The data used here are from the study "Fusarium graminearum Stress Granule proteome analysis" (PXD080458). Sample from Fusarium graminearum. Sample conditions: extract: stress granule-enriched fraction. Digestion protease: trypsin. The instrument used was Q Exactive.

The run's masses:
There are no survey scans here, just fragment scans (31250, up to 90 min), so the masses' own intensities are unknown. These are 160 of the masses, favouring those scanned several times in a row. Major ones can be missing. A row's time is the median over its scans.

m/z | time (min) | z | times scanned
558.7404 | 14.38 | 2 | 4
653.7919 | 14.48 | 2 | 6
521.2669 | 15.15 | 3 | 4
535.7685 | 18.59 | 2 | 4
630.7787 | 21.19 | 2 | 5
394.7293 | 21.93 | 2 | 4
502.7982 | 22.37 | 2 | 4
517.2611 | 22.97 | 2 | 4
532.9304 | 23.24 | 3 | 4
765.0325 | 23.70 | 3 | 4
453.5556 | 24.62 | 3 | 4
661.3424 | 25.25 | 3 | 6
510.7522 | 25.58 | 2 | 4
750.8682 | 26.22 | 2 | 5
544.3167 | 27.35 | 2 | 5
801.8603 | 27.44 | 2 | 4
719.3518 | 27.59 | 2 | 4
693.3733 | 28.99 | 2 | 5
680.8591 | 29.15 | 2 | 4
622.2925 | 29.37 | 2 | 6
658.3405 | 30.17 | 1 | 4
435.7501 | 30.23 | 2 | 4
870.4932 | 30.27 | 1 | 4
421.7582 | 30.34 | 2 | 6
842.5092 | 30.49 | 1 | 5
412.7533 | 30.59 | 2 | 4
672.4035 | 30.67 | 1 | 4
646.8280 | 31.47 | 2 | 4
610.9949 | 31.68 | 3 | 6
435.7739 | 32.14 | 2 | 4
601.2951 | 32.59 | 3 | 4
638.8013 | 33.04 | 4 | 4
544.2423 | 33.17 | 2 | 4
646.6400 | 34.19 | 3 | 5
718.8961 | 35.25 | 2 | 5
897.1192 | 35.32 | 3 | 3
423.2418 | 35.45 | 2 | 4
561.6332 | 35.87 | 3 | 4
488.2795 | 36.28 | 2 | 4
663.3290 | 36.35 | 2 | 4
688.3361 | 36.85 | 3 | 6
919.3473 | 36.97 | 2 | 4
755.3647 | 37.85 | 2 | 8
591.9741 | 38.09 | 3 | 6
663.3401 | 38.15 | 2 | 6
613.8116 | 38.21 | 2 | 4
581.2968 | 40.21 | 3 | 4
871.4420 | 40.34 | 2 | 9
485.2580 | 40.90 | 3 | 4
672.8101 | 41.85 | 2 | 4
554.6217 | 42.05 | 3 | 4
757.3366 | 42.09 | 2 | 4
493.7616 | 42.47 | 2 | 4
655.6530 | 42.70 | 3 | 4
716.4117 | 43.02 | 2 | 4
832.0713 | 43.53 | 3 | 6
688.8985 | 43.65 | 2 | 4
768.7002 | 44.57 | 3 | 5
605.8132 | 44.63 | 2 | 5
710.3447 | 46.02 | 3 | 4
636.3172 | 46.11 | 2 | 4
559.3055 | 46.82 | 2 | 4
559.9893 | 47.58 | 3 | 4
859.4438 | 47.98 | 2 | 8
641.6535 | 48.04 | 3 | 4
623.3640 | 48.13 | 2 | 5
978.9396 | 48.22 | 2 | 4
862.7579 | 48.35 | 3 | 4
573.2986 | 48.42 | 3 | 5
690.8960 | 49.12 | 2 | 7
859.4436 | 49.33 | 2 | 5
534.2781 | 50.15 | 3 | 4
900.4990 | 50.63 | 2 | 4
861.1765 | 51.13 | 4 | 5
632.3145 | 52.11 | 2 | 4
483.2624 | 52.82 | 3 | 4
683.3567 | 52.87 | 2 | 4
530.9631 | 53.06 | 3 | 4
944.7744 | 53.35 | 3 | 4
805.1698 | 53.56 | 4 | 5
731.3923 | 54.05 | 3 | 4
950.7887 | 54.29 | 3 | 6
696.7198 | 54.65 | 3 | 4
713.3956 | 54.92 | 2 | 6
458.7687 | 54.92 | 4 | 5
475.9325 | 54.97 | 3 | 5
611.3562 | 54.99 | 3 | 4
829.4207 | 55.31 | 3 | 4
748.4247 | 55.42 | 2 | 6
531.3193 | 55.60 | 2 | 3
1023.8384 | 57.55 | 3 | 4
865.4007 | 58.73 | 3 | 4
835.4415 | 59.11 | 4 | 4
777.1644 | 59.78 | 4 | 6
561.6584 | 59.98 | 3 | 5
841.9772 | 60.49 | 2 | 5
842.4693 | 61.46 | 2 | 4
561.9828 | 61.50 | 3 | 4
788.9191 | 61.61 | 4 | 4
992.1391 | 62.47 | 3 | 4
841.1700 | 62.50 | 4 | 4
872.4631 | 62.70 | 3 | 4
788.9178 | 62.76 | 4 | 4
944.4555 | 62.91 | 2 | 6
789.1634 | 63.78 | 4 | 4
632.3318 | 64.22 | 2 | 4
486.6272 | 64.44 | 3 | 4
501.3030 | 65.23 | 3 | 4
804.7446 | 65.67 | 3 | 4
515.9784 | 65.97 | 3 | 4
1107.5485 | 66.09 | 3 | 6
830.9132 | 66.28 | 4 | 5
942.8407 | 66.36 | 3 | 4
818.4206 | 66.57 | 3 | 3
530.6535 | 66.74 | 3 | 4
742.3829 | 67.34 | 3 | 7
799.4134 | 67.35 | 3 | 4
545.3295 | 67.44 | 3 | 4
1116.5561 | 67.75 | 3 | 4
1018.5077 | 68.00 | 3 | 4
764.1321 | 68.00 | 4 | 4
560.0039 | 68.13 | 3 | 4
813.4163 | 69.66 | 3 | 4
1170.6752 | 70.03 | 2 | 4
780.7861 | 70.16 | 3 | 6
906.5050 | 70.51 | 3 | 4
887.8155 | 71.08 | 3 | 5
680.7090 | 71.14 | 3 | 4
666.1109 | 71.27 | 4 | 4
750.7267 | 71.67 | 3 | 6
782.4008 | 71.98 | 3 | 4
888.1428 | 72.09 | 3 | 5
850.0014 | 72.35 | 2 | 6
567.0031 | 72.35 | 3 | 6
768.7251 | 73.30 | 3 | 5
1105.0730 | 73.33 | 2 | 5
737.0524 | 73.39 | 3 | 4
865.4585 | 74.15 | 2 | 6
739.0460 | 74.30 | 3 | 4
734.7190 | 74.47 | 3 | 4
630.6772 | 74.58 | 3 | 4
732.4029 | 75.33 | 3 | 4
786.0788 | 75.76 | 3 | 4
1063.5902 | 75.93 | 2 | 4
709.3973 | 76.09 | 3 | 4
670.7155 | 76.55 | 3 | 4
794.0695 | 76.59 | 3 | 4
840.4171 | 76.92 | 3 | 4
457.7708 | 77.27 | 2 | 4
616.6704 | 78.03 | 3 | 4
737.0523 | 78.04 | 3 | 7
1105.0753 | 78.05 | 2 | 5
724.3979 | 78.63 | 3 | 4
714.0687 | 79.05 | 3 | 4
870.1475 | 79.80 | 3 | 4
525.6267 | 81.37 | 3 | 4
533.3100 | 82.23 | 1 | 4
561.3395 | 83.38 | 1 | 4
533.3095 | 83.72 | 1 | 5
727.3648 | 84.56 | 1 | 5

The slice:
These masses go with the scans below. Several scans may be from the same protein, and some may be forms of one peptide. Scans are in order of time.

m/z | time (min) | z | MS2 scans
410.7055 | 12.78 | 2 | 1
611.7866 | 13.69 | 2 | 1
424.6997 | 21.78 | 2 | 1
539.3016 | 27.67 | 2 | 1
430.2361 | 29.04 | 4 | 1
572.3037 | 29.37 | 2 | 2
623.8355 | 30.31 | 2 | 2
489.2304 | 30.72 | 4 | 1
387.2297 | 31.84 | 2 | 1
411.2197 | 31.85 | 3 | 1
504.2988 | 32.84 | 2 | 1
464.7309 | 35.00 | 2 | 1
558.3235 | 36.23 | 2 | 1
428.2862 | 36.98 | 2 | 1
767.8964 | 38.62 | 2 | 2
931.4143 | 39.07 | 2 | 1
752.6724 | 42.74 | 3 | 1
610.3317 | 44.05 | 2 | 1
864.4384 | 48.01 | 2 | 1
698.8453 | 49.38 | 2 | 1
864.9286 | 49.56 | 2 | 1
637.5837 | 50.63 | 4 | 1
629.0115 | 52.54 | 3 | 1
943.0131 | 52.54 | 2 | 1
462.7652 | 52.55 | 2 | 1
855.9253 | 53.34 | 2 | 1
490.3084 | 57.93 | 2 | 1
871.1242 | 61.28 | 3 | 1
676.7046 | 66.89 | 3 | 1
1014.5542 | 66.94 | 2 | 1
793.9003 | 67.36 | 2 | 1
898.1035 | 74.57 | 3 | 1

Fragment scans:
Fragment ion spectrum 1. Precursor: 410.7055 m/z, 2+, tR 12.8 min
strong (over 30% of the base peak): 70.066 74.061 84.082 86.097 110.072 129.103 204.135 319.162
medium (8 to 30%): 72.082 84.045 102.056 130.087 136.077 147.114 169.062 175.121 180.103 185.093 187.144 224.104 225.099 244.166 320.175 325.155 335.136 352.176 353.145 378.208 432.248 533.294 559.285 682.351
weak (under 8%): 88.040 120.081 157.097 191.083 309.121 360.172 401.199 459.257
Putative peptide: EGTTLDGK (confidence 0.99)
Marked peaks: {"86.10": "immonium L/I", "204.14": "y2", "129.10": "y1-H2O", "319.16": "y3", "84.08": "immonium K-NH3", "74.06": "immonium T", "147.11": "y1", "84.05": "immonium E-H2O", "432.25": "y4", "130.09": "y1-NH3", "102.06": "a1", "533.29": "y5", "169.06": "b2-H2O", "88.04": "immonium D"}

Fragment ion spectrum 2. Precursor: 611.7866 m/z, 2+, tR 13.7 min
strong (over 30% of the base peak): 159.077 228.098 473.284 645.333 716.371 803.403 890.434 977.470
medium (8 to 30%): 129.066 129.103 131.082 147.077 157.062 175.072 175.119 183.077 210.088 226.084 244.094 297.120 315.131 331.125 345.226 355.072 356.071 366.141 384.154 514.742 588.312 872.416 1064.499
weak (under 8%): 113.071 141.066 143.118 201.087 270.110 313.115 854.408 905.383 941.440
Putative peptide: ASSSSSAGDGAGLR (confidence 0.99)
Marked peaks: {"645.33": "y7", "803.40": "y9", "716.37": "y8", "473.28": "y5", "890.43": "y10", "228.10": "b3-H2O", "159.08": "b2", "977.47": "y11", "131.08": "a2", "1064.50": "y12", "244.09": "int(AGD)", "157.06": "int(SS-H2O)", "175.12": "y1", "147.08": "int(SS-CO)", "175.07": "int(SS)", "588.31": "y6", "315.13": "b4-H2O", "345.23": "y3", "129.07": "int(AG)", "872.42": "y10-H2O", "331.13": "int(SAGD)", "141.07": "b2-H2O"}

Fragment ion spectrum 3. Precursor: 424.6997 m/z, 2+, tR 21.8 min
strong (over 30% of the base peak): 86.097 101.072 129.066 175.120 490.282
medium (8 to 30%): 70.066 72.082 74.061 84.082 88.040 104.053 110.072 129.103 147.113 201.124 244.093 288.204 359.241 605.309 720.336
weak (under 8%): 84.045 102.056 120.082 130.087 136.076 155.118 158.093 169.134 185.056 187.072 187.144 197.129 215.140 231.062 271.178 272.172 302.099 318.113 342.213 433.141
Putative peptide: GADDMAIR (confidence 0.99)
Marked peaks: {"101.07": "a2", "129.07": "b2", "490.28": "y4", "86.10": "immonium L/I", "175.12": "y1", "359.24": "y3", "720.34": "y6", "605.31": "y5", "104.05": "immonium M", "288.20": "y2", "88.04": "immonium D", "244.09": "b3", "187.07": "int(AD)", "231.06": "int(DD)", "271.18": "y2-NH3", "433.14": "int(ADDM)", "158.09": "y1-NH3", "342.21": "y3-NH3", "302.10": "int(ADD)", "318.11": "int(DMA)"}

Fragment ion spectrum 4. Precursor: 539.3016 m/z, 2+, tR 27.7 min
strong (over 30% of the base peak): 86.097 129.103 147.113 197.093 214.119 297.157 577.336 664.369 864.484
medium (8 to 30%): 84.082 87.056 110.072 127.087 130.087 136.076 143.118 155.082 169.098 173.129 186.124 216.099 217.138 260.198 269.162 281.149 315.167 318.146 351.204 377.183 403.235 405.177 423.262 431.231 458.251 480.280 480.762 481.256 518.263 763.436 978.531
Putative peptide: VNTVSPGYIK (confidence 0.99)
Marked peaks: {"664.37": "y6", "577.34": "y5", "214.12": "b2", "86.10": "immonium L/I", "864.48": "y8", "297.16": "b3-H2O", "197.09": "b2-NH3", "129.10": "y1-H2O", "147.11": "y1", "318.15": "int(PGY)", "763.44": "y7", "315.17": "b3", "260.20": "y2", "136.08": "immonium Y", "84.08": "immonium K-NH3", "480.76": "y9-H2O(2+)", "130.09": "y1-NH3", "405.18": "int(SPGY)", "127.09": "int(PG-CO)", "186.12": "a2", "216.10": "int(NT)", "431.23": "int(PGYI)", "978.53": "y9", "481.26": "y9-NH3(2+)", "155.08": "int(PG)", "423.26": "y3", "87.06": "immonium N", "480.28": "y4"}

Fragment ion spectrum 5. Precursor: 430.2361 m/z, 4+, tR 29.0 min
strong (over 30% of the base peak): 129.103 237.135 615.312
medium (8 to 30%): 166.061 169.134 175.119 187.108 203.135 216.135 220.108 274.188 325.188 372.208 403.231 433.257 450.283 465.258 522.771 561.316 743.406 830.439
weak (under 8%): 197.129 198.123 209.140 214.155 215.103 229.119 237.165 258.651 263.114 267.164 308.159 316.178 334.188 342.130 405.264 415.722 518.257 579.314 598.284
Putative peptide: VHPVQLDVSKPDEVR (confidence 0.99)
Marked peaks: {"615.31": "y5", "237.14": "b2", "830.44": "y7", "216.14": "int(SK)", "187.11": "int(VS)", "274.19": "y2", "433.26": "b4", "325.19": "int(PVQ)", "561.32": "b5", "403.23": "y3", "522.77": "y9(2+)", "169.13": "int(PV-CO)", "175.12": "y1", "465.26": "y8(2+)", "743.41": "y6", "372.21": "y6(2+)", "197.13": "int(PV)", "308.16": "y5(2+)", "415.72": "y7(2+)", "334.19": "b3", "229.12": "int(LD)", "198.12": "int(SK-H2O)", "518.26": "y4", "405.26": "a4", "342.13": "int(PDE)", "215.10": "int(DV)", "579.31": "y10(2+)", "598.28": "y5-NH3", "209.14": "a2", "316.18": "b3-H2O"}

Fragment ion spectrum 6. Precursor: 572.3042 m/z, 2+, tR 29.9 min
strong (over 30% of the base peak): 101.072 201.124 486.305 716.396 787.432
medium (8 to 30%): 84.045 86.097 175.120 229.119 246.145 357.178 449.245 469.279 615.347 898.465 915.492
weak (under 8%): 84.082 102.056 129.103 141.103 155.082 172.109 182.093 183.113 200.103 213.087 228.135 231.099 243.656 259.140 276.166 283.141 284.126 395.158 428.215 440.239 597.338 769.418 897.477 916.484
Putative peptide: DLQATEPLTR (confidence 0.99)
Marked peaks: {"201.12": "a2", "486.31": "y4", "787.43": "y7", "716.40": "y6", "101.07": "immonium Q", "449.25": "y8-H2O(2+)", "229.12": "b2", "915.49": "y8", "84.05": "immonium E-H2O", "86.10": "immonium L/I", "615.35": "y5", "898.47": "y8-NH3", "357.18": "b3", "175.12": "y1", "469.28": "y4-NH3", "769.42": "y7-H2O", "172.11": "int(QA-CO)", "200.10": "int(QA)", "102.06": "immonium E", "897.48": "y8-H2O", "428.22": "b4", "231.10": "int(TE)", "276.17": "y2", "259.14": "y2-NH3", "597.34": "y5-H2O", "213.09": "int(TE-H2O)"}

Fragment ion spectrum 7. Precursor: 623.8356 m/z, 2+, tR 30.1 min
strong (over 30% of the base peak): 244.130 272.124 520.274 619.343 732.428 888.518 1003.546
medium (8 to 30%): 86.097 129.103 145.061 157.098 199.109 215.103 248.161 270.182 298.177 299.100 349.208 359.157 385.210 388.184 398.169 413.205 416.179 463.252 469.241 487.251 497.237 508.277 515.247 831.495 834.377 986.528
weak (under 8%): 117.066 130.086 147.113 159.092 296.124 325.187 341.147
Putative peptide: SGVDGVIVGNTTK (confidence 0.99)
Marked peaks: {"732.43": "y7", "619.34": "y6", "520.27": "y5", "1003.55": "y10", "888.52": "y9", "272.12": "int(GVD)", "244.13": "b3", "398.17": "b5-H2O", "359.16": "b4", "145.06": "b2", "129.10": "y1-H2O", "487.25": "a6", "831.50": "y8", "416.18": "b5", "86.10": "immonium L/I", "515.25": "b6", "215.10": "int(VD)", "248.16": "y2", "497.24": "b6-H2O", "349.21": "y3", "157.10": "int(GV)", "463.25": "y4", "270.18": "int(GVI)", "385.21": "int(DGVI)", "388.18": "a5", "986.53": "y10-NH3", "147.11": "y1", "130.09": "y1-NH3", "341.15": "b4-H2O", "117.07": "a2"}

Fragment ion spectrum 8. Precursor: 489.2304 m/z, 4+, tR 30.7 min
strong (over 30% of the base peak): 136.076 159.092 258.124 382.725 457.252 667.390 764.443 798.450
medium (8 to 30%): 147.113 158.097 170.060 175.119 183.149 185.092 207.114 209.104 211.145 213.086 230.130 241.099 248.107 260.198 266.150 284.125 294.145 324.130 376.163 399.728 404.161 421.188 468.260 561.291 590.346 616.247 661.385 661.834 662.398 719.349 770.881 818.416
Putative peptide: WAYPDAEDAHHAGTTALK (confidence 0.99)
Marked peaks: {"159.09": "immonium W", "136.08": "immonium Y", "258.12": "b2", "798.45": "y8", "147.11": "y1", "661.39": "y7", "230.13": "a2", "421.19": "b3", "561.29": "y11(2+)", "590.35": "y6", "468.26": "y9(2+)", "399.73": "y8(2+)", "324.13": "int(DAH)", "260.20": "y2", "284.13": "int(PDA)"}

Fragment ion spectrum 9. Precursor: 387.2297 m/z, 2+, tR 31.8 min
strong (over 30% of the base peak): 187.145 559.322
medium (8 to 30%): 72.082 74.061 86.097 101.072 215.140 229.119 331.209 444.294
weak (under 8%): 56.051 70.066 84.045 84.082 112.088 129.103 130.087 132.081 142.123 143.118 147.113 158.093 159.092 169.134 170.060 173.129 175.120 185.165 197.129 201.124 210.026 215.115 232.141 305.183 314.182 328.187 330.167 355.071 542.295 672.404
Putative peptide: TLDLVGR (confidence 0.95)
Marked peaks: {"187.15": "a2", "559.32": "y5", "86.10": "immonium L/I", "444.29": "y4", "74.06": "a1", "215.14": "b2", "229.12": "int(LD)", "72.08": "immonium V", "331.21": "y3", "175.12": "y1", "232.14": "y2", "330.17": "b3", "215.12": "y2-NH3", "201.12": "int(LD-CO)", "314.18": "y3-NH3", "158.09": "y1-NH3", "112.09": "immonium R-NH3", "672.40": "y6", "542.30": "y5-NH3", "197.13": "b2-H2O", "328.19": "int(DLV)"}

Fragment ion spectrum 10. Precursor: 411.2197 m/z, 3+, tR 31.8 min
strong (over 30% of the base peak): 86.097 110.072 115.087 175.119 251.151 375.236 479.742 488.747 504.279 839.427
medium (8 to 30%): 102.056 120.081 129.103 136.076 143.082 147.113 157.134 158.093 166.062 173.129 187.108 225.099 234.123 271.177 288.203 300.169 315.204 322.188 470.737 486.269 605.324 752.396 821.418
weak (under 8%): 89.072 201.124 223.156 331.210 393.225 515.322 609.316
Putative peptide: AAIHSFTESLR (confidence 0.99)
Marked peaks: {"110.07": "immonium H", "375.24": "y3", "839.43": "y7", "86.10": "immonium L/I", "115.09": "a2", "175.12": "y1", "504.28": "y4", "251.15": "int(IH)", "479.74": "y8-H2O(2+)", "488.75": "y8(2+)", "605.32": "y5", "120.08": "immonium F", "225.10": "int(HS)", "102.06": "immonium E", "143.08": "b2", "752.40": "y6", "288.20": "y2", "821.42": "y7-H2O", "322.19": "int(AIH)", "486.27": "y4-H2O", "158.09": "y1-NH3", "173.13": "int(SL-CO)", "271.18": "y2-NH3", "393.23": "b4", "609.32": "b6-H2O", "201.12": "int(SL)", "223.16": "int(IH-CO)"}

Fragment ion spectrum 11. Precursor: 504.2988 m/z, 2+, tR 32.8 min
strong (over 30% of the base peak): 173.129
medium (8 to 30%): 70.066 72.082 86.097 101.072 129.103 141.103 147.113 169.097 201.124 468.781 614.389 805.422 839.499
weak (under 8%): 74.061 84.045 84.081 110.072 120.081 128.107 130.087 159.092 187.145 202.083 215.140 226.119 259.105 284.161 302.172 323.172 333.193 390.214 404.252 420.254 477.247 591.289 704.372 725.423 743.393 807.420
Putative peptide: APPQPLSGLK (confidence 0.90)
Marked peaks: {"70.07": "immonium P", "141.10": "a2", "614.39": "y6", "839.50": "y8", "468.78": "y9(2+)", "86.10": "immonium L/I", "129.10": "y1-H2O", "101.07": "immonium Q", "147.11": "y1", "169.10": "b2", "84.08": "immonium K-NH3", "130.09": "y1-NH3", "420.25": "y8(2+)", "84.05": "immonium Q-NH3", "725.42": "y7-NH3", "404.25": "y4", "323.17": "int(PPQ)"}
Probably co-isolated: TVTLNSGWK, charge 2, m/z 503.27; its peaks: b2 201.12, b3 302.17, y2 333.19, y3 390.21, y4 477.25, y5 591.29, y6 704.37, y7 805.42

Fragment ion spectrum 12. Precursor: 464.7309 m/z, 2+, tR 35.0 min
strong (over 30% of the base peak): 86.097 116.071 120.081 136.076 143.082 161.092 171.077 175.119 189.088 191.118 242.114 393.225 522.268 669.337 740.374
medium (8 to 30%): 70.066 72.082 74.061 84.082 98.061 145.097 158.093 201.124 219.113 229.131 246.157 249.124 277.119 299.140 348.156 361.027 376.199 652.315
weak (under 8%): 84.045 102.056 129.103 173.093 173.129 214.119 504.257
Putative peptide: STAFEFAR (confidence 0.99)
Marked peaks: {"171.08": "b2-H2O", "740.37": "y6", "669.34": "y5", "522.27": "y4", "161.09": "a2", "120.08": "immonium F", "393.23": "y3", "242.11": "b3-H2O", "189.09": "b2", "175.12": "y1", "191.12": "int(AF-CO)", "219.11": "int(AF)", "145.10": "int(TA-CO)", "376.20": "y3-NH3", "277.12": "int(FE)", "348.16": "int(AFE)", "229.13": "y2-NH3", "246.16": "y2", "652.32": "y5-NH3", "158.09": "y1-NH3", "74.06": "immonium T", "249.12": "int(FE-CO)", "173.09": "int(TA)", "504.26": "y4-H2O", "84.05": "immonium E-H2O", "102.06": "immonium E"}

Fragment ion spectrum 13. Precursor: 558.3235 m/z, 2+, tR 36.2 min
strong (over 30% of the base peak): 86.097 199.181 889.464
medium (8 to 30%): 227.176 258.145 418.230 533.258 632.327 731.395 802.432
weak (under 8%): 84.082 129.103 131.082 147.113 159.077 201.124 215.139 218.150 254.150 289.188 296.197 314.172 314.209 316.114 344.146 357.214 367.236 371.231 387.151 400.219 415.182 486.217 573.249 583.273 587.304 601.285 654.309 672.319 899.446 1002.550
Putative peptide: LLSAVVDEAAK (confidence 0.90)
Marked peaks: {"86.10": "immonium L/I", "199.18": "a2", "889.46": "y9", "227.18": "b2", "632.33": "y6", "731.40": "y7", "533.26": "y5", "418.23": "y4", "802.43": "y8", "258.15": "int(SAV)", "289.19": "y3", "147.11": "y1", "129.10": "y1-H2O", "316.11": "int(DEA)", "218.15": "y2", "159.08": "int(SA)", "296.20": "b3-H2O", "314.21": "b3", "1002.55": "y10", "131.08": "int(SA-CO)", "415.18": "int(VDEA)", "400.22": "y4-H2O", "84.08": "immonium K-NH3", "201.12": "y2-NH3", "387.15": "int(DEAA)", "367.24": "b4-H2O", "357.21": "int(SAVV)", "344.15": "int(VDE)", "371.23": "int(LSAV)", "314.17": "int(VVD)"}

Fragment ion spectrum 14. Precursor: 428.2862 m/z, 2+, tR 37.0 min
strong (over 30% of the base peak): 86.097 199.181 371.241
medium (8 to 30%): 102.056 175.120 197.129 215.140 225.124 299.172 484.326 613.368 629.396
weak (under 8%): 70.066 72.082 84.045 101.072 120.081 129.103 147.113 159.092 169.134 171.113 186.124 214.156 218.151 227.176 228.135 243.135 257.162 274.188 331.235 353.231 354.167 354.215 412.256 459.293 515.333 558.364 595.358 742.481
Putative peptide: LLAVQIAK (confidence 0.99)
Marked peaks: {"86.10": "immonium L/I", "199.18": "a2", "629.40": "y6", "299.17": "int(AVQ)", "227.18": "b2", "84.05": "immonium Q-NH3", "129.10": "y1-H2O", "331.24": "y3", "412.26": "int(LAVQ)", "558.36": "y5", "72.08": "immonium V", "459.29": "y4", "101.07": "immonium Q", "228.14": "int(VQ)", "742.48": "y7", "171.11": "int(AV)", "147.11": "y1", "218.15": "y2"}

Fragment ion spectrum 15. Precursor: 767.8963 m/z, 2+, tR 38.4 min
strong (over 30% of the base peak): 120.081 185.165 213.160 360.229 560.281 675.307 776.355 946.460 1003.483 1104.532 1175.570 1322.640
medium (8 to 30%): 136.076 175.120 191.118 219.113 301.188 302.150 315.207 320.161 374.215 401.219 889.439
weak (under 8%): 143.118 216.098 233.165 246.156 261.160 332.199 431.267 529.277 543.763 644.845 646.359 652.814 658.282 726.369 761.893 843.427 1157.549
Putative peptide: VIFATGGITN[Deamidated]GEQAR (confidence 0.99)
Marked peaks: {"560.28": "y5", "776.36": "y7", "1003.48": "y10", "185.17": "a2", "213.16": "b2", "1104.53": "y11", "675.31": "y6", "1175.57": "y12", "946.46": "y9", "120.08": "immonium F", "1322.64": "y13", "360.23": "b3", "219.11": "int(FA)", "175.12": "y1", "889.44": "y8", "191.12": "int(FA-CO)", "320.16": "int(FAT)", "374.22": "y3", "302.15": "int(FAT-H2O)", "332.20": "int(IFA)", "431.27": "b4", "216.10": "int(TGG)", "261.16": "int(IF)", "652.81": "y13-H2O(2+)", "1157.55": "y12-H2O", "658.28": "y6-NH3", "233.17": "int(IF-CO)", "543.76": "y11-H2O(2+)", "646.36": "b7", "246.16": "y2"}

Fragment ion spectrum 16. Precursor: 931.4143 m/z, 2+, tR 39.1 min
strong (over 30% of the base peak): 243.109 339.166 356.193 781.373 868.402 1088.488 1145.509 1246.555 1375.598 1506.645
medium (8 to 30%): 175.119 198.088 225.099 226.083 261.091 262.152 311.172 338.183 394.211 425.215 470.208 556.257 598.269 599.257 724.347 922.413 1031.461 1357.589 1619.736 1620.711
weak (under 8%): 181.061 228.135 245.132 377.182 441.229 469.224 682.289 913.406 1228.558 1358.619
Putative peptide: QNLMETGGYSGPAMYSR (confidence 0.99)
Marked peaks: {"1246.56": "y12", "1145.51": "y11", "1375.60": "y13", "1506.65": "y14", "339.17": "b3-NH3", "243.11": "b2", "868.40": "y8", "356.19": "b3", "1088.49": "y10", "781.37": "y7", "922.41": "p-H2O(2+)", "1619.74": "y15", "724.35": "y6", "1031.46": "y9", "425.22": "y3", "338.18": "b3-H2O", "225.10": "b2-H2O", "226.08": "b2-NH3", "1357.59": "y13-H2O", "262.15": "y2", "470.21": "b4-NH3", "556.26": "y4", "175.12": "y1", "599.26": "b5-NH3", "261.09": "int(ME)", "598.27": "b5-H2O", "469.22": "b4-H2O", "245.13": "int(LM)", "228.14": "int(NL)"}

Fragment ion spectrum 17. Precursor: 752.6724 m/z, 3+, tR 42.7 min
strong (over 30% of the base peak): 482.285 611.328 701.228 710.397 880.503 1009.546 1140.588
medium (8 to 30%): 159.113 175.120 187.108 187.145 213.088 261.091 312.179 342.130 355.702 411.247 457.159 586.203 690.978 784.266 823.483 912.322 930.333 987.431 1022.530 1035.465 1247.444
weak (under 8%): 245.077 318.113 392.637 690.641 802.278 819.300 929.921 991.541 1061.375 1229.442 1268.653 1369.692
Putative peptide: VSPDEDEDTQMEGIVEAVHR (confidence 0.99)
Marked peaks: {"710.40": "y6", "880.50": "y8", "611.33": "y5", "1009.55": "y9", "482.29": "y4", "1140.59": "y10", "701.23": "int(PDEDED)", "457.16": "int(PDED)", "175.12": "y1", "312.18": "y2", "159.11": "a2", "823.48": "y7", "411.25": "y3", "213.09": "int(PD)", "586.20": "int(PDEDE)", "342.13": "int(PDE)", "355.70": "y6(2+)", "187.11": "b2", "1035.47": "y18(2+)", "690.98": "y18(3+) M+1", "261.09": "int(ME)", "245.08": "int(DE)", "690.64": "y18(3+)", "1369.69": "y12", "318.11": "int(MEG)", "1268.65": "y11", "991.54": "y9-H2O"}

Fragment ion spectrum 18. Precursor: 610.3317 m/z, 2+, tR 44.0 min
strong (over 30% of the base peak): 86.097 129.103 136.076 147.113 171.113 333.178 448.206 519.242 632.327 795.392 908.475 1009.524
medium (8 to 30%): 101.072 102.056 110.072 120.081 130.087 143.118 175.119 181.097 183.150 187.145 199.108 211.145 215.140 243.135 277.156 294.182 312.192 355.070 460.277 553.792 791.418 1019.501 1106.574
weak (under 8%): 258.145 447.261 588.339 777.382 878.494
Putative peptide: unidentified

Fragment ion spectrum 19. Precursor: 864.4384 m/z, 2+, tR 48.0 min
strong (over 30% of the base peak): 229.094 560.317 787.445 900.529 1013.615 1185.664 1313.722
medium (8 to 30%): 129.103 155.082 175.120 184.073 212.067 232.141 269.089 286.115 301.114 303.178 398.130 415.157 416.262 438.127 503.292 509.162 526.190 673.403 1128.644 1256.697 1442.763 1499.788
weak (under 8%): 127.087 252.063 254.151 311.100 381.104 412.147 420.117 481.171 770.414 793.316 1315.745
Putative peptide: NNGEGAGDIINIGSIAGR (confidence 0.99)
Marked peaks: {"1185.66": "y12", "1313.72": "y14", "560.32": "y6", "787.45": "y8", "900.53": "y9", "1013.62": "y10", "229.09": "b2", "1256.70": "y13", "1128.64": "y11", "673.40": "y7", "1499.79": "y16", "303.18": "y3", "269.09": "b3-NH3", "1442.76": "y15", "286.12": "b3", "232.14": "y2", "212.07": "b2-NH3", "526.19": "b6-NH3", "301.11": "int(NGE)", "416.26": "y4", "503.29": "y5", "398.13": "b4-NH3", "175.12": "y1", "415.16": "b4", "770.41": "y8-NH3"}

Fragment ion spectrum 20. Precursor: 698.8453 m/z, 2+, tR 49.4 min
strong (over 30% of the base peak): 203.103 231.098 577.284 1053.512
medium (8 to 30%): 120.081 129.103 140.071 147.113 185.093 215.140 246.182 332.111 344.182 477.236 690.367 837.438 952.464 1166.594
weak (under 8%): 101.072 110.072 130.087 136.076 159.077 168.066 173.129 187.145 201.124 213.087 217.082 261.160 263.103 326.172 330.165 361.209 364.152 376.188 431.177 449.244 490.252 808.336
Putative peptide: TEITDFISEDVK (confidence 0.99)
Marked peaks: {"231.10": "b2", "203.10": "a2", "1053.51": "y9", "577.28": "y5", "952.46": "y8", "1166.59": "y10", "120.08": "immonium F", "837.44": "y7", "246.18": "y2", "690.37": "y6", "147.11": "y1", "129.10": "y1-H2O", "477.24": "int(ITDF)", "215.14": "int(IT)", "344.18": "b3", "332.11": "int(SED)", "364.15": "int(TDF)", "361.21": "y3", "490.25": "y4", "187.15": "int(IT-CO)", "330.17": "int(ITD)", "130.09": "y1-NH3", "263.10": "int(DF)", "173.13": "int(IS-CO)", "217.08": "int(TD)", "326.17": "b3-H2O", "376.19": "int(DFI)", "431.18": "int(SEDV)", "213.09": "b2-H2O", "261.16": "int(FI)", "201.12": "int(IS)"}

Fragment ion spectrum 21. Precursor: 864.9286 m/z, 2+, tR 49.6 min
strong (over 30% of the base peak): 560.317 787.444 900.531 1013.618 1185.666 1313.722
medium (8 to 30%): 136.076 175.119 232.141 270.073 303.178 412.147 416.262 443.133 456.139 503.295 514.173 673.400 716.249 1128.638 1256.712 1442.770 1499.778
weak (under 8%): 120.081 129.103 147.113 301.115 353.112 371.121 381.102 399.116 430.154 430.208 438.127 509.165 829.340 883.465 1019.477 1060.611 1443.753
Relative to scan 19, this peptide measures about 0.98 Da heavier. The peaks in common include scan 19's y9, y10, y11, y12, y13, y14, y15 and y16.
Putative peptide: NN[Deamidated]GEGAGDIINIGSIAGR (confidence 0.95)
Marked peaks: {"1185.67": "y12", "787.44": "y8", "560.32": "y6", "900.53": "y9", "1313.72": "y14", "1013.62": "y10", "673.40": "y7", "1256.71": "y13", "303.18": "y3", "1128.64": "y11", "232.14": "y2", "1442.77": "y15", "716.25": "b8", "503.30": "y5", "1499.78": "y16", "416.26": "y4", "175.12": "y1", "456.14": "b5-NH3", "270.07": "b3-NH3", "399.12": "b4-NH3", "301.12": "int(GAGD)", "829.34": "b9"}

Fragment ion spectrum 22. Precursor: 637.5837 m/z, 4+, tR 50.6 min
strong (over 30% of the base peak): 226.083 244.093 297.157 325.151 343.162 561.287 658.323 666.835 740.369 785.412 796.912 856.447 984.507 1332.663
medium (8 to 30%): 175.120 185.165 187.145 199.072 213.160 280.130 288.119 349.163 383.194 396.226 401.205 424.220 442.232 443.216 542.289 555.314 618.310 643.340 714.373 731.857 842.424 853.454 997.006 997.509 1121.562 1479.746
Putative peptide: ENVVIADTLIFPNHQAAATVMHR (confidence 0.99)
Marked peaks: {"666.84": "y12(2+)", "740.37": "y13(2+)", "856.45": "y8", "984.51": "y9", "244.09": "b2", "325.15": "b3-H2O", "1332.66": "y12", "796.91": "y14(2+)", "785.41": "y7", "343.16": "b3", "226.08": "b2-H2O", "561.29": "y10(2+)", "658.32": "y12-NH3(2+)", "424.22": "b4-H2O", "443.22": "y3", "185.17": "int(VI-CO)", "714.37": "y6", "643.34": "y5", "288.12": "int(ADT)", "175.12": "y1", "997.51": "y18(2+) M+1", "401.21": "int(IADT)", "1121.56": "y10", "731.86": "y13-NH3(2+)", "442.23": "b4", "542.29": "y4", "213.16": "int(VI)", "618.31": "y11(2+)", "349.16": "int(PNH)", "1479.75": "y13", "997.01": "y18(2+)", "842.42": "b8", "853.45": "y15(2+)", "555.31": "b5"}

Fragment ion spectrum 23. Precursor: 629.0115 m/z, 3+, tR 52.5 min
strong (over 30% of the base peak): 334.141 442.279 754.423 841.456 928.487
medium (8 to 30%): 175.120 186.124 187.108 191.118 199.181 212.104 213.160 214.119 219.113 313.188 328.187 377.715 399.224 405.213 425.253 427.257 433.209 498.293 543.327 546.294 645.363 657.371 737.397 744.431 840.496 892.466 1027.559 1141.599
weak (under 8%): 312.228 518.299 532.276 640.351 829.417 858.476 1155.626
Putative peptide: FADVLVVNVSSPNTPGLR (confidence 0.99)
Marked peaks: {"754.42": "y7", "928.49": "y9", "841.46": "y8", "442.28": "y4", "334.14": "b3", "645.36": "b6", "546.29": "b5", "377.72": "y7(2+)", "214.12": "int(VN)", "191.12": "a2", "657.37": "y6", "433.21": "b4", "543.33": "y5", "1027.56": "y10", "328.19": "int(DVL)", "219.11": "b2", "405.21": "a4", "186.12": "int(VN-CO)", "1141.60": "y11", "213.16": "int(VL)", "425.25": "y4-NH3", "313.19": "int(VVN)", "175.12": "y1", "427.26": "int(DVLV)", "737.40": "y7-NH3", "212.10": "int(PN)", "187.11": "int(VS)", "399.22": "int(ADVL)", "744.43": "b7", "858.48": "b8", "518.30": "a5", "312.23": "int(VLV)"}

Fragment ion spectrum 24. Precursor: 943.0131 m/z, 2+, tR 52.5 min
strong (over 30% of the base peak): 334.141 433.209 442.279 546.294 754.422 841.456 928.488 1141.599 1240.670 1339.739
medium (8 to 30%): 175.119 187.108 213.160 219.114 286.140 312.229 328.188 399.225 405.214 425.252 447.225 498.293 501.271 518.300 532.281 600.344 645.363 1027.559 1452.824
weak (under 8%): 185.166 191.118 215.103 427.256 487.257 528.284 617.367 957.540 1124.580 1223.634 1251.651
Same neutral mass as scan 23, in a different charge state and at about the same time. Shared peaks include that scan's b6, y1, y4, y7, y8, y9, y10 and y11.
Putative peptide: FADVLVVNVSSPNTPGLR (confidence 0.99)
Marked peaks: {"928.49": "y9", "1240.67": "y12", "1141.60": "y11", "334.14": "b3", "1339.74": "y13", "754.42": "y7", "546.29": "b5", "433.21": "b4", "841.46": "y8", "442.28": "y4", "1027.56": "y10", "405.21": "a4", "1452.82": "y14", "645.36": "b6", "518.30": "a5", "213.16": "int(VL)", "399.23": "int(ADVL)", "328.19": "int(DVL)", "286.14": "int(ADV)", "187.11": "int(VS)", "219.11": "b2", "312.23": "int(VLV)", "175.12": "y1", "425.25": "y4-NH3", "1124.58": "y11-NH3", "1223.63": "y12-NH3", "185.17": "int(VL-CO)", "427.26": "int(DVLV)", "957.54": "b9", "617.37": "a6", "215.10": "int(DV)", "191.12": "a2", "528.28": "b5-H2O"}

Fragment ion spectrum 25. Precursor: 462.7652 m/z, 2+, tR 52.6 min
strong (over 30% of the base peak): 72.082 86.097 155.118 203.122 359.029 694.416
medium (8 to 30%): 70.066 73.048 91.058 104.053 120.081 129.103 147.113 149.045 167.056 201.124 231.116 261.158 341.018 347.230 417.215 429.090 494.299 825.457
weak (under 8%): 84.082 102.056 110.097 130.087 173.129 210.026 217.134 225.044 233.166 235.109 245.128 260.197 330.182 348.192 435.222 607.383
Putative peptide: VMSLFSLK (confidence 0.99)
Marked peaks: {"72.08": "immonium V", "203.12": "a2", "86.10": "immonium L/I", "694.42": "y6", "129.10": "y1-H2O", "120.08": "immonium F", "347.23": "y3", "494.30": "y4", "147.11": "y1", "104.05": "immonium M", "201.12": "int(SL)", "825.46": "y7", "231.12": "b2", "173.13": "int(SL-CO)", "260.20": "y2", "435.22": "int(SLFS)", "348.19": "int(SLF)", "330.18": "int(SLF-H2O)", "130.09": "y1-NH3", "607.38": "y5", "235.11": "int(FS)", "84.08": "immonium K-NH3"}

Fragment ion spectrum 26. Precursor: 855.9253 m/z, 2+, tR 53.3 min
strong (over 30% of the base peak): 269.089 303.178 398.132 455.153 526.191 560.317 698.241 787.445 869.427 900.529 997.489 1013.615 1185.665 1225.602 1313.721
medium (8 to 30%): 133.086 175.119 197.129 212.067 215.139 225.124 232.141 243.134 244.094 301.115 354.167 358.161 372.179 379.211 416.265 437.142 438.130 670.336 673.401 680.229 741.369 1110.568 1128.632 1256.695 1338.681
Putative peptide: N[Ammonia-loss]NGEGAGDIINIGSIAGR (confidence 0.35) or NN[Ammonia-loss]GEGAGDIINIGSIAGR (confidence 0.35)
Same sequence; the site is what is uncertain.
Marked peaks for the leading candidate: {"560.32": "y6", "455.15": "b5", "787.45": "y8", "1185.67": "y12", "900.53": "y9", "398.13": "b4", "269.09": "b3", "526.19": "b6", "1313.72": "y14", "1013.62": "y10", "698.24": "b8", "303.18": "y3", "673.40": "y7", "212.07": "b2", "1128.63": "y11", "244.09": "int(GEG)", "1256.70": "y13", "680.23": "b8-H2O", "437.14": "b5-H2O", "175.12": "y1", "232.14": "y2", "301.12": "int(NGE)", "416.27": "y4", "438.13": "b5-NH3"}

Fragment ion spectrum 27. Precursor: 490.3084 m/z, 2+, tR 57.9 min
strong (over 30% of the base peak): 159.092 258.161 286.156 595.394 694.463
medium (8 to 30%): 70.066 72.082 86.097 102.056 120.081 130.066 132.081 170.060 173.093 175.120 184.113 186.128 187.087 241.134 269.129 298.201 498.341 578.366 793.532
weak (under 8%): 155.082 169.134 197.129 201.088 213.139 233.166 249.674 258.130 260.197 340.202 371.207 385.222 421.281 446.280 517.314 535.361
Putative peptide: WVVPPLLR (confidence 0.99)
Marked peaks: {"258.16": "a2", "595.39": "y5", "694.46": "y6", "286.16": "b2", "159.09": "immonium W", "298.20": "y5(2+)", "498.34": "y4", "793.53": "y7", "175.12": "y1", "70.07": "immonium P", "86.10": "immonium L/I", "72.08": "immonium V", "578.37": "y5-NH3", "169.13": "int(VP-CO)", "197.13": "int(VP)", "249.67": "y4(2+)", "421.28": "int(PPLL)", "385.22": "b3"}

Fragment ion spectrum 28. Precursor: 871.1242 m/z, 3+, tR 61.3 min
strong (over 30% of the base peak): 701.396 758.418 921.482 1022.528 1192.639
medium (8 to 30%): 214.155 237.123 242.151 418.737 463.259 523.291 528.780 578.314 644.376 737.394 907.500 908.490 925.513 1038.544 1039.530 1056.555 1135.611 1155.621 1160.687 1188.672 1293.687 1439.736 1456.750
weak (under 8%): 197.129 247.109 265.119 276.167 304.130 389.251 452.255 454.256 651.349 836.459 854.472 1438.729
Putative peptide: QILNAGASVAMVYTGLTYGGPGTITR (confidence 0.99)
Marked peaks: {"758.42": "y8", "921.48": "y9", "1022.53": "y10", "701.40": "y7", "1192.64": "y12", "644.38": "y6", "925.51": "b10", "1293.69": "y13", "1456.75": "y14", "1056.56": "b11", "214.16": "a2", "1135.61": "y11", "523.29": "b5-NH3", "908.49": "b10-NH3", "1038.54": "b11-H2O", "242.15": "b2", "907.50": "b10-H2O", "1155.62": "b12", "237.12": "int(YT-CO)", "1039.53": "b11-NH3", "737.39": "b8-H2O", "1439.74": "y14-H2O M+1", "651.35": "b7-NH3", "276.17": "y2", "389.25": "y3", "836.46": "b9-H2O", "1438.73": "y14-H2O", "265.12": "int(YT)", "452.26": "b4-NH3", "247.11": "int(YT-H2O)", "854.47": "b9"}

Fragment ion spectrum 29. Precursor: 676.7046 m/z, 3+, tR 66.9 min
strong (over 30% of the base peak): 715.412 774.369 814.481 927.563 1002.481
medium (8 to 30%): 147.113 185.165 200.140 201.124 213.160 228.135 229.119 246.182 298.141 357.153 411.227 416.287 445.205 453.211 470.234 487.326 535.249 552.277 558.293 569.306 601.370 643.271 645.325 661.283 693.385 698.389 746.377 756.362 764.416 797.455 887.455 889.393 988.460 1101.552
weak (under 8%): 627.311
Putative peptide: LPAEFSEIDVLVNNAGLVK (confidence 0.98)
Marked peaks: {"1002.48": "b9", "814.48": "y8", "715.41": "y7", "774.37": "b7", "927.56": "y9", "1101.55": "b10", "601.37": "y6", "298.14": "int(PAE)", "416.29": "y4", "487.33": "y5", "147.11": "y1", "756.36": "b7-H2O", "229.12": "int(ID)", "558.29": "b5", "185.17": "int(VL-CO)", "887.46": "b8", "698.39": "y7-NH3", "246.18": "y2", "661.28": "int(PAEFSE)", "411.23": "b4", "797.46": "y8-NH3", "645.33": "b6", "746.38": "a7", "213.16": "int(VL)", "201.12": "int(ID-CO)", "357.15": "int(NNAG)", "627.31": "b6-H2O"}

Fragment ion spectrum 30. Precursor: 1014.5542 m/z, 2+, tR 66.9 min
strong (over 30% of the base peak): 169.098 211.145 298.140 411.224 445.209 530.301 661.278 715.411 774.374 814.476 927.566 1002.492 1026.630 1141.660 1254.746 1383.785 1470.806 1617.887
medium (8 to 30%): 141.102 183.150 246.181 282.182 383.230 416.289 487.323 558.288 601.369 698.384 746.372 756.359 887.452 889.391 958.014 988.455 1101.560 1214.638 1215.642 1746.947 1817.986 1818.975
The same neutral mass as scan 29, at another charge and at about the same time. The peaks in common include scan 29's b10, y2, y4, y5, y6, y7, y8 and y9.
Putative peptide: LPAEFSEIDVLVNNAGLVK (confidence 0.99)
Marked peaks: {"298.14": "int(PAE)", "927.57": "y9", "1141.66": "y11", "715.41": "y7", "411.22": "b4", "1470.81": "y14", "445.21": "int(PAEF)", "1254.75": "y12", "814.48": "y8", "1617.89": "y15", "211.15": "b2", "169.10": "int(PA)", "774.37": "b7", "1002.49": "b9", "1383.79": "y13", "530.30": "a5", "1026.63": "y10", "416.29": "y4", "282.18": "b3", "1101.56": "b10", "183.15": "a2", "558.29": "b5", "383.23": "a4", "1818.98": "y17 M+1", "246.18": "y2", "601.37": "y6", "1215.64": "b11 M+1", "887.45": "b8", "756.36": "b7-H2O", "958.01": "y18(2+)", "1817.99": "y17", "487.32": "y5", "141.10": "int(PA-CO)", "698.38": "y7-NH3", "1214.64": "b11", "1746.95": "y16", "746.37": "a7"}

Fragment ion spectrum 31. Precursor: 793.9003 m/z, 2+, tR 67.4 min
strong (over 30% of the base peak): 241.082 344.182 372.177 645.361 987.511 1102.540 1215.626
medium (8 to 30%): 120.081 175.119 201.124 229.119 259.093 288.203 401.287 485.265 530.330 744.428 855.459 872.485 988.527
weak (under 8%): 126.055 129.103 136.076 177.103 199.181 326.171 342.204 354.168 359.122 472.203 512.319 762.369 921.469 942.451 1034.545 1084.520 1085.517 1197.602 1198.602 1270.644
Putative peptide: [Acetyl]-TDILDDQVDELLR (confidence 0.99)
Marked peaks: {"1102.54": "y9", "1215.63": "y10", "372.18": "b3", "344.18": "a3", "987.51": "y8", "241.08": "b2-H2O", "645.36": "y5", "530.33": "y4", "872.49": "y7", "175.12": "y1", "201.12": "int(DI-CO)", "744.43": "y6", "401.29": "y3", "288.20": "y2", "485.27": "b4", "229.12": "int(DI)", "855.46": "y7-NH3", "259.09": "b2", "1085.52": "y9-NH3", "354.17": "b3-H2O", "1198.60": "y10-NH3", "472.20": "int(LDDQ)", "359.12": "int(DDQ)", "512.32": "y4-H2O", "1084.52": "y9-H2O", "942.45": "b8", "342.20": "int(DIL)"}

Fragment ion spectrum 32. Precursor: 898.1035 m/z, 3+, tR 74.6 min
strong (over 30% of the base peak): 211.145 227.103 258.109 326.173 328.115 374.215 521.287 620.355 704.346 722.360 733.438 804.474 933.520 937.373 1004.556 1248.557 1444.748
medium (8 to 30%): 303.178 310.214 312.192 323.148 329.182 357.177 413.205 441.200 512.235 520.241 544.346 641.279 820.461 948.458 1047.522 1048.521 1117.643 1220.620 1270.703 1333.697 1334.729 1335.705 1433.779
Putative peptide: ADAVYAGC[Carbamidomethyl]EPLTPDDIAEAIVFAAGR (confidence 0.99)
Marked peaks: {"1004.56": "y10", "620.36": "y6", "328.12": "int(PDD)", "733.44": "y7", "521.29": "y5", "933.52": "y9", "804.47": "y8", "1444.75": "y14", "211.15": "int(PL)", "258.11": "b3", "227.10": "int(EP)", "374.22": "y4", "1248.56": "b12", "937.37": "b9", "357.18": "b4", "303.18": "y3", "520.24": "b5", "441.20": "int(PDDI)", "512.24": "int(PDDIA)", "329.18": "a4", "1117.64": "y11", "641.28": "int(PDDIAE)", "312.19": "int(PLT)"}

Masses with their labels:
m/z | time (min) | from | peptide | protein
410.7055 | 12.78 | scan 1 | EGTTLDGK | L-xylulose reductase (A0A4E9DVH5)
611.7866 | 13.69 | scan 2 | ASSSSSAGDGAGLR | Dihydroorotate dehydrogenase catalytic domain-containing protein (A0A9N8RI26)
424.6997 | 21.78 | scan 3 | GADDMAIR | Dihydroorotate dehydrogenase catalytic domain-containing protein (A0A9N8RI26)
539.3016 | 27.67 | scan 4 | VNTVSPGYIK | L-xylulose reductase (A0A4E9DVH5)
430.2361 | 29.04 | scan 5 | VHPVQLDVSKPDEVR | Oxidoreductase (A0A4U9FBB2)
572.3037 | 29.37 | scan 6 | DLQATEPLTR | Dihydroorotate dehydrogenase catalytic domain-containing protein (A0A9N8RI26)
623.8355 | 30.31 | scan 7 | SGVDGVIVGNTTK | Dihydroorotate dehydrogenase catalytic domain-containing protein (A0A9N8RI26)
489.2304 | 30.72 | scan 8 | WAYPDAEDAHHAGTTALK | Dihydroorotate dehydrogenase catalytic domain-containing protein (A0A9N8RI26)
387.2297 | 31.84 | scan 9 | TLDLVGR | Dihydroorotate dehydrogenase catalytic domain-containing protein (A0A9N8RI26)
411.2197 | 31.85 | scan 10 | AAIHSFTESLR | Oxidoreductase (A0A4U9FBB2)
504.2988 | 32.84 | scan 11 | APPQPLSGLK | Fcf2 pre-rRNA processing C-terminal domain-containing protein (A0A4E9EHR9)
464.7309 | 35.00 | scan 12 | STAFEFAR | Oxidoreductase (A0A4U9FBB2)
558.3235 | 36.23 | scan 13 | LLSAVVDEAAK | Dihydroorotate dehydrogenase catalytic domain-containing protein (A0A9N8RI26)
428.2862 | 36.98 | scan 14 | LLAVQIAK | Dihydroorotate dehydrogenase catalytic domain-containing protein (A0A9N8RI26)
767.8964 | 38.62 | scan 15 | VIFATGGITN[Deamidated]GEQAR | Dihydroorotate dehydrogenase catalytic domain-containing protein (A0A9N8RI26)
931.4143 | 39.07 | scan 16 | QNLMETGGYSGPAMYSR | Dihydroorotate dehydrogenase catalytic domain-containing protein (A0A9N8RI26)
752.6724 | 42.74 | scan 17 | VSPDEDEDTQMEGIVEAVHR | Dihydroorotate dehydrogenase catalytic domain-containing protein (A0A9N8RI26)
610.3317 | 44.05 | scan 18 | unlabelled | -
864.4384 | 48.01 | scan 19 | NNGEGAGDIINIGSIAGR | Oxidoreductase (A0A4U9FBB2)
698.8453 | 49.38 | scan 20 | TEITDFISEDVK | L-xylulose reductase (A0A4E9DVH5)
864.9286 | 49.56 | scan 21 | NN[Deamidated]GEGAGDIINIGSIAGR | Oxidoreductase (A0A4U9FBB2)
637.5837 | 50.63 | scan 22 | ENVVIADTLIFPNHQAAATVMHR | Oxidoreductase (A0A4U9FBB2)
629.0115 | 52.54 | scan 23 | FADVLVVNVSSPNTPGLR | Dihydroorotate dehydrogenase catalytic domain-containing protein (A0A9N8RI26)
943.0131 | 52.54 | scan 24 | FADVLVVNVSSPNTPGLR | Dihydroorotate dehydrogenase catalytic domain-containing protein (A0A9N8RI26)
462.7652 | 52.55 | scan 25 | VMSLFSLK | L-xylulose reductase (A0A4E9DVH5)
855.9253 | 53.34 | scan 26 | N[Ammonia-loss]NGEGAGDIINIGSIAGR (only a guess) | Oxidoreductase (A0A4U9FBB2), if the peptide is right
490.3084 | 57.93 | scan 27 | WVVPPLLR | Dihydroorotate dehydrogenase catalytic domain-containing protein (A0A9N8RI26)
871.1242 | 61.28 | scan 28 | QILNAGASVAMVYTGLTYGGPGTITR | Dihydroorotate dehydrogenase catalytic domain-containing protein (A0A9N8RI26)
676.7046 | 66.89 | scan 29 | LPAEFSEIDVLVNNAGLVK | Oxidoreductase (A0A4U9FBB2)
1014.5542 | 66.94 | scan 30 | LPAEFSEIDVLVNNAGLVK | Oxidoreductase (A0A4U9FBB2)
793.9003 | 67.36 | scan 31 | [Acetyl]-TDILDDQVDELLR | Fcf2 pre-rRNA processing C-terminal domain-containing protein (A0A4E9EHR9)
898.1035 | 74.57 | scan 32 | ADAVYAGC[Carbamidomethyl]EPLTPDDIAEAIVFAAGR | Oxidoreductase (A0A4U9FBB2)

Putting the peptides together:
- Scans 1, 4, 20 and 25: 4 peptides of L-xylulose reductase (FUG_LOCUS356067, A0A4E9DVH5, Gibberella zeae). These scans cover residues 52-59, 192-199 and 253-274 of its 321 residues.
- Scans 2, 3, 6, 7, 8, 9, 13, 14, 15, 16, 17, 23, 24, 27 and 28: 14 peptides of Dihydroorotate dehydrogenase catalytic domain-containing protein (MDCFG202_LOCUS369449, A0A9N8RI26, Gibberella zeae). These scans cover residues 36-49, 78-103, 198-205, 241-248, 274-312, 325-357, 375-398 and 421-461 of its 472 residues.
- Scans 5, 10, 12, 19, 21, 22, 29, 30 and 32: 7 peptides of Oxidoreductase (FUG_LOCUS145191, A0A4U9FBB2, Gibberella zeae). These scans cover residues 26-33, 68-82, 88-106, 145-162, 176-186, 220-245 and 247-269 of its 271 residues. Scan 26 may belong here too.
- Scans 11 and 31: 2 peptides of Fcf2 pre-rRNA processing C-terminal domain-containing protein (FUG_LOCUS477531, A0A4E9EHR9, Gibberella zeae). These scans cover residues 39-51 and 105-114 of its 236 residues.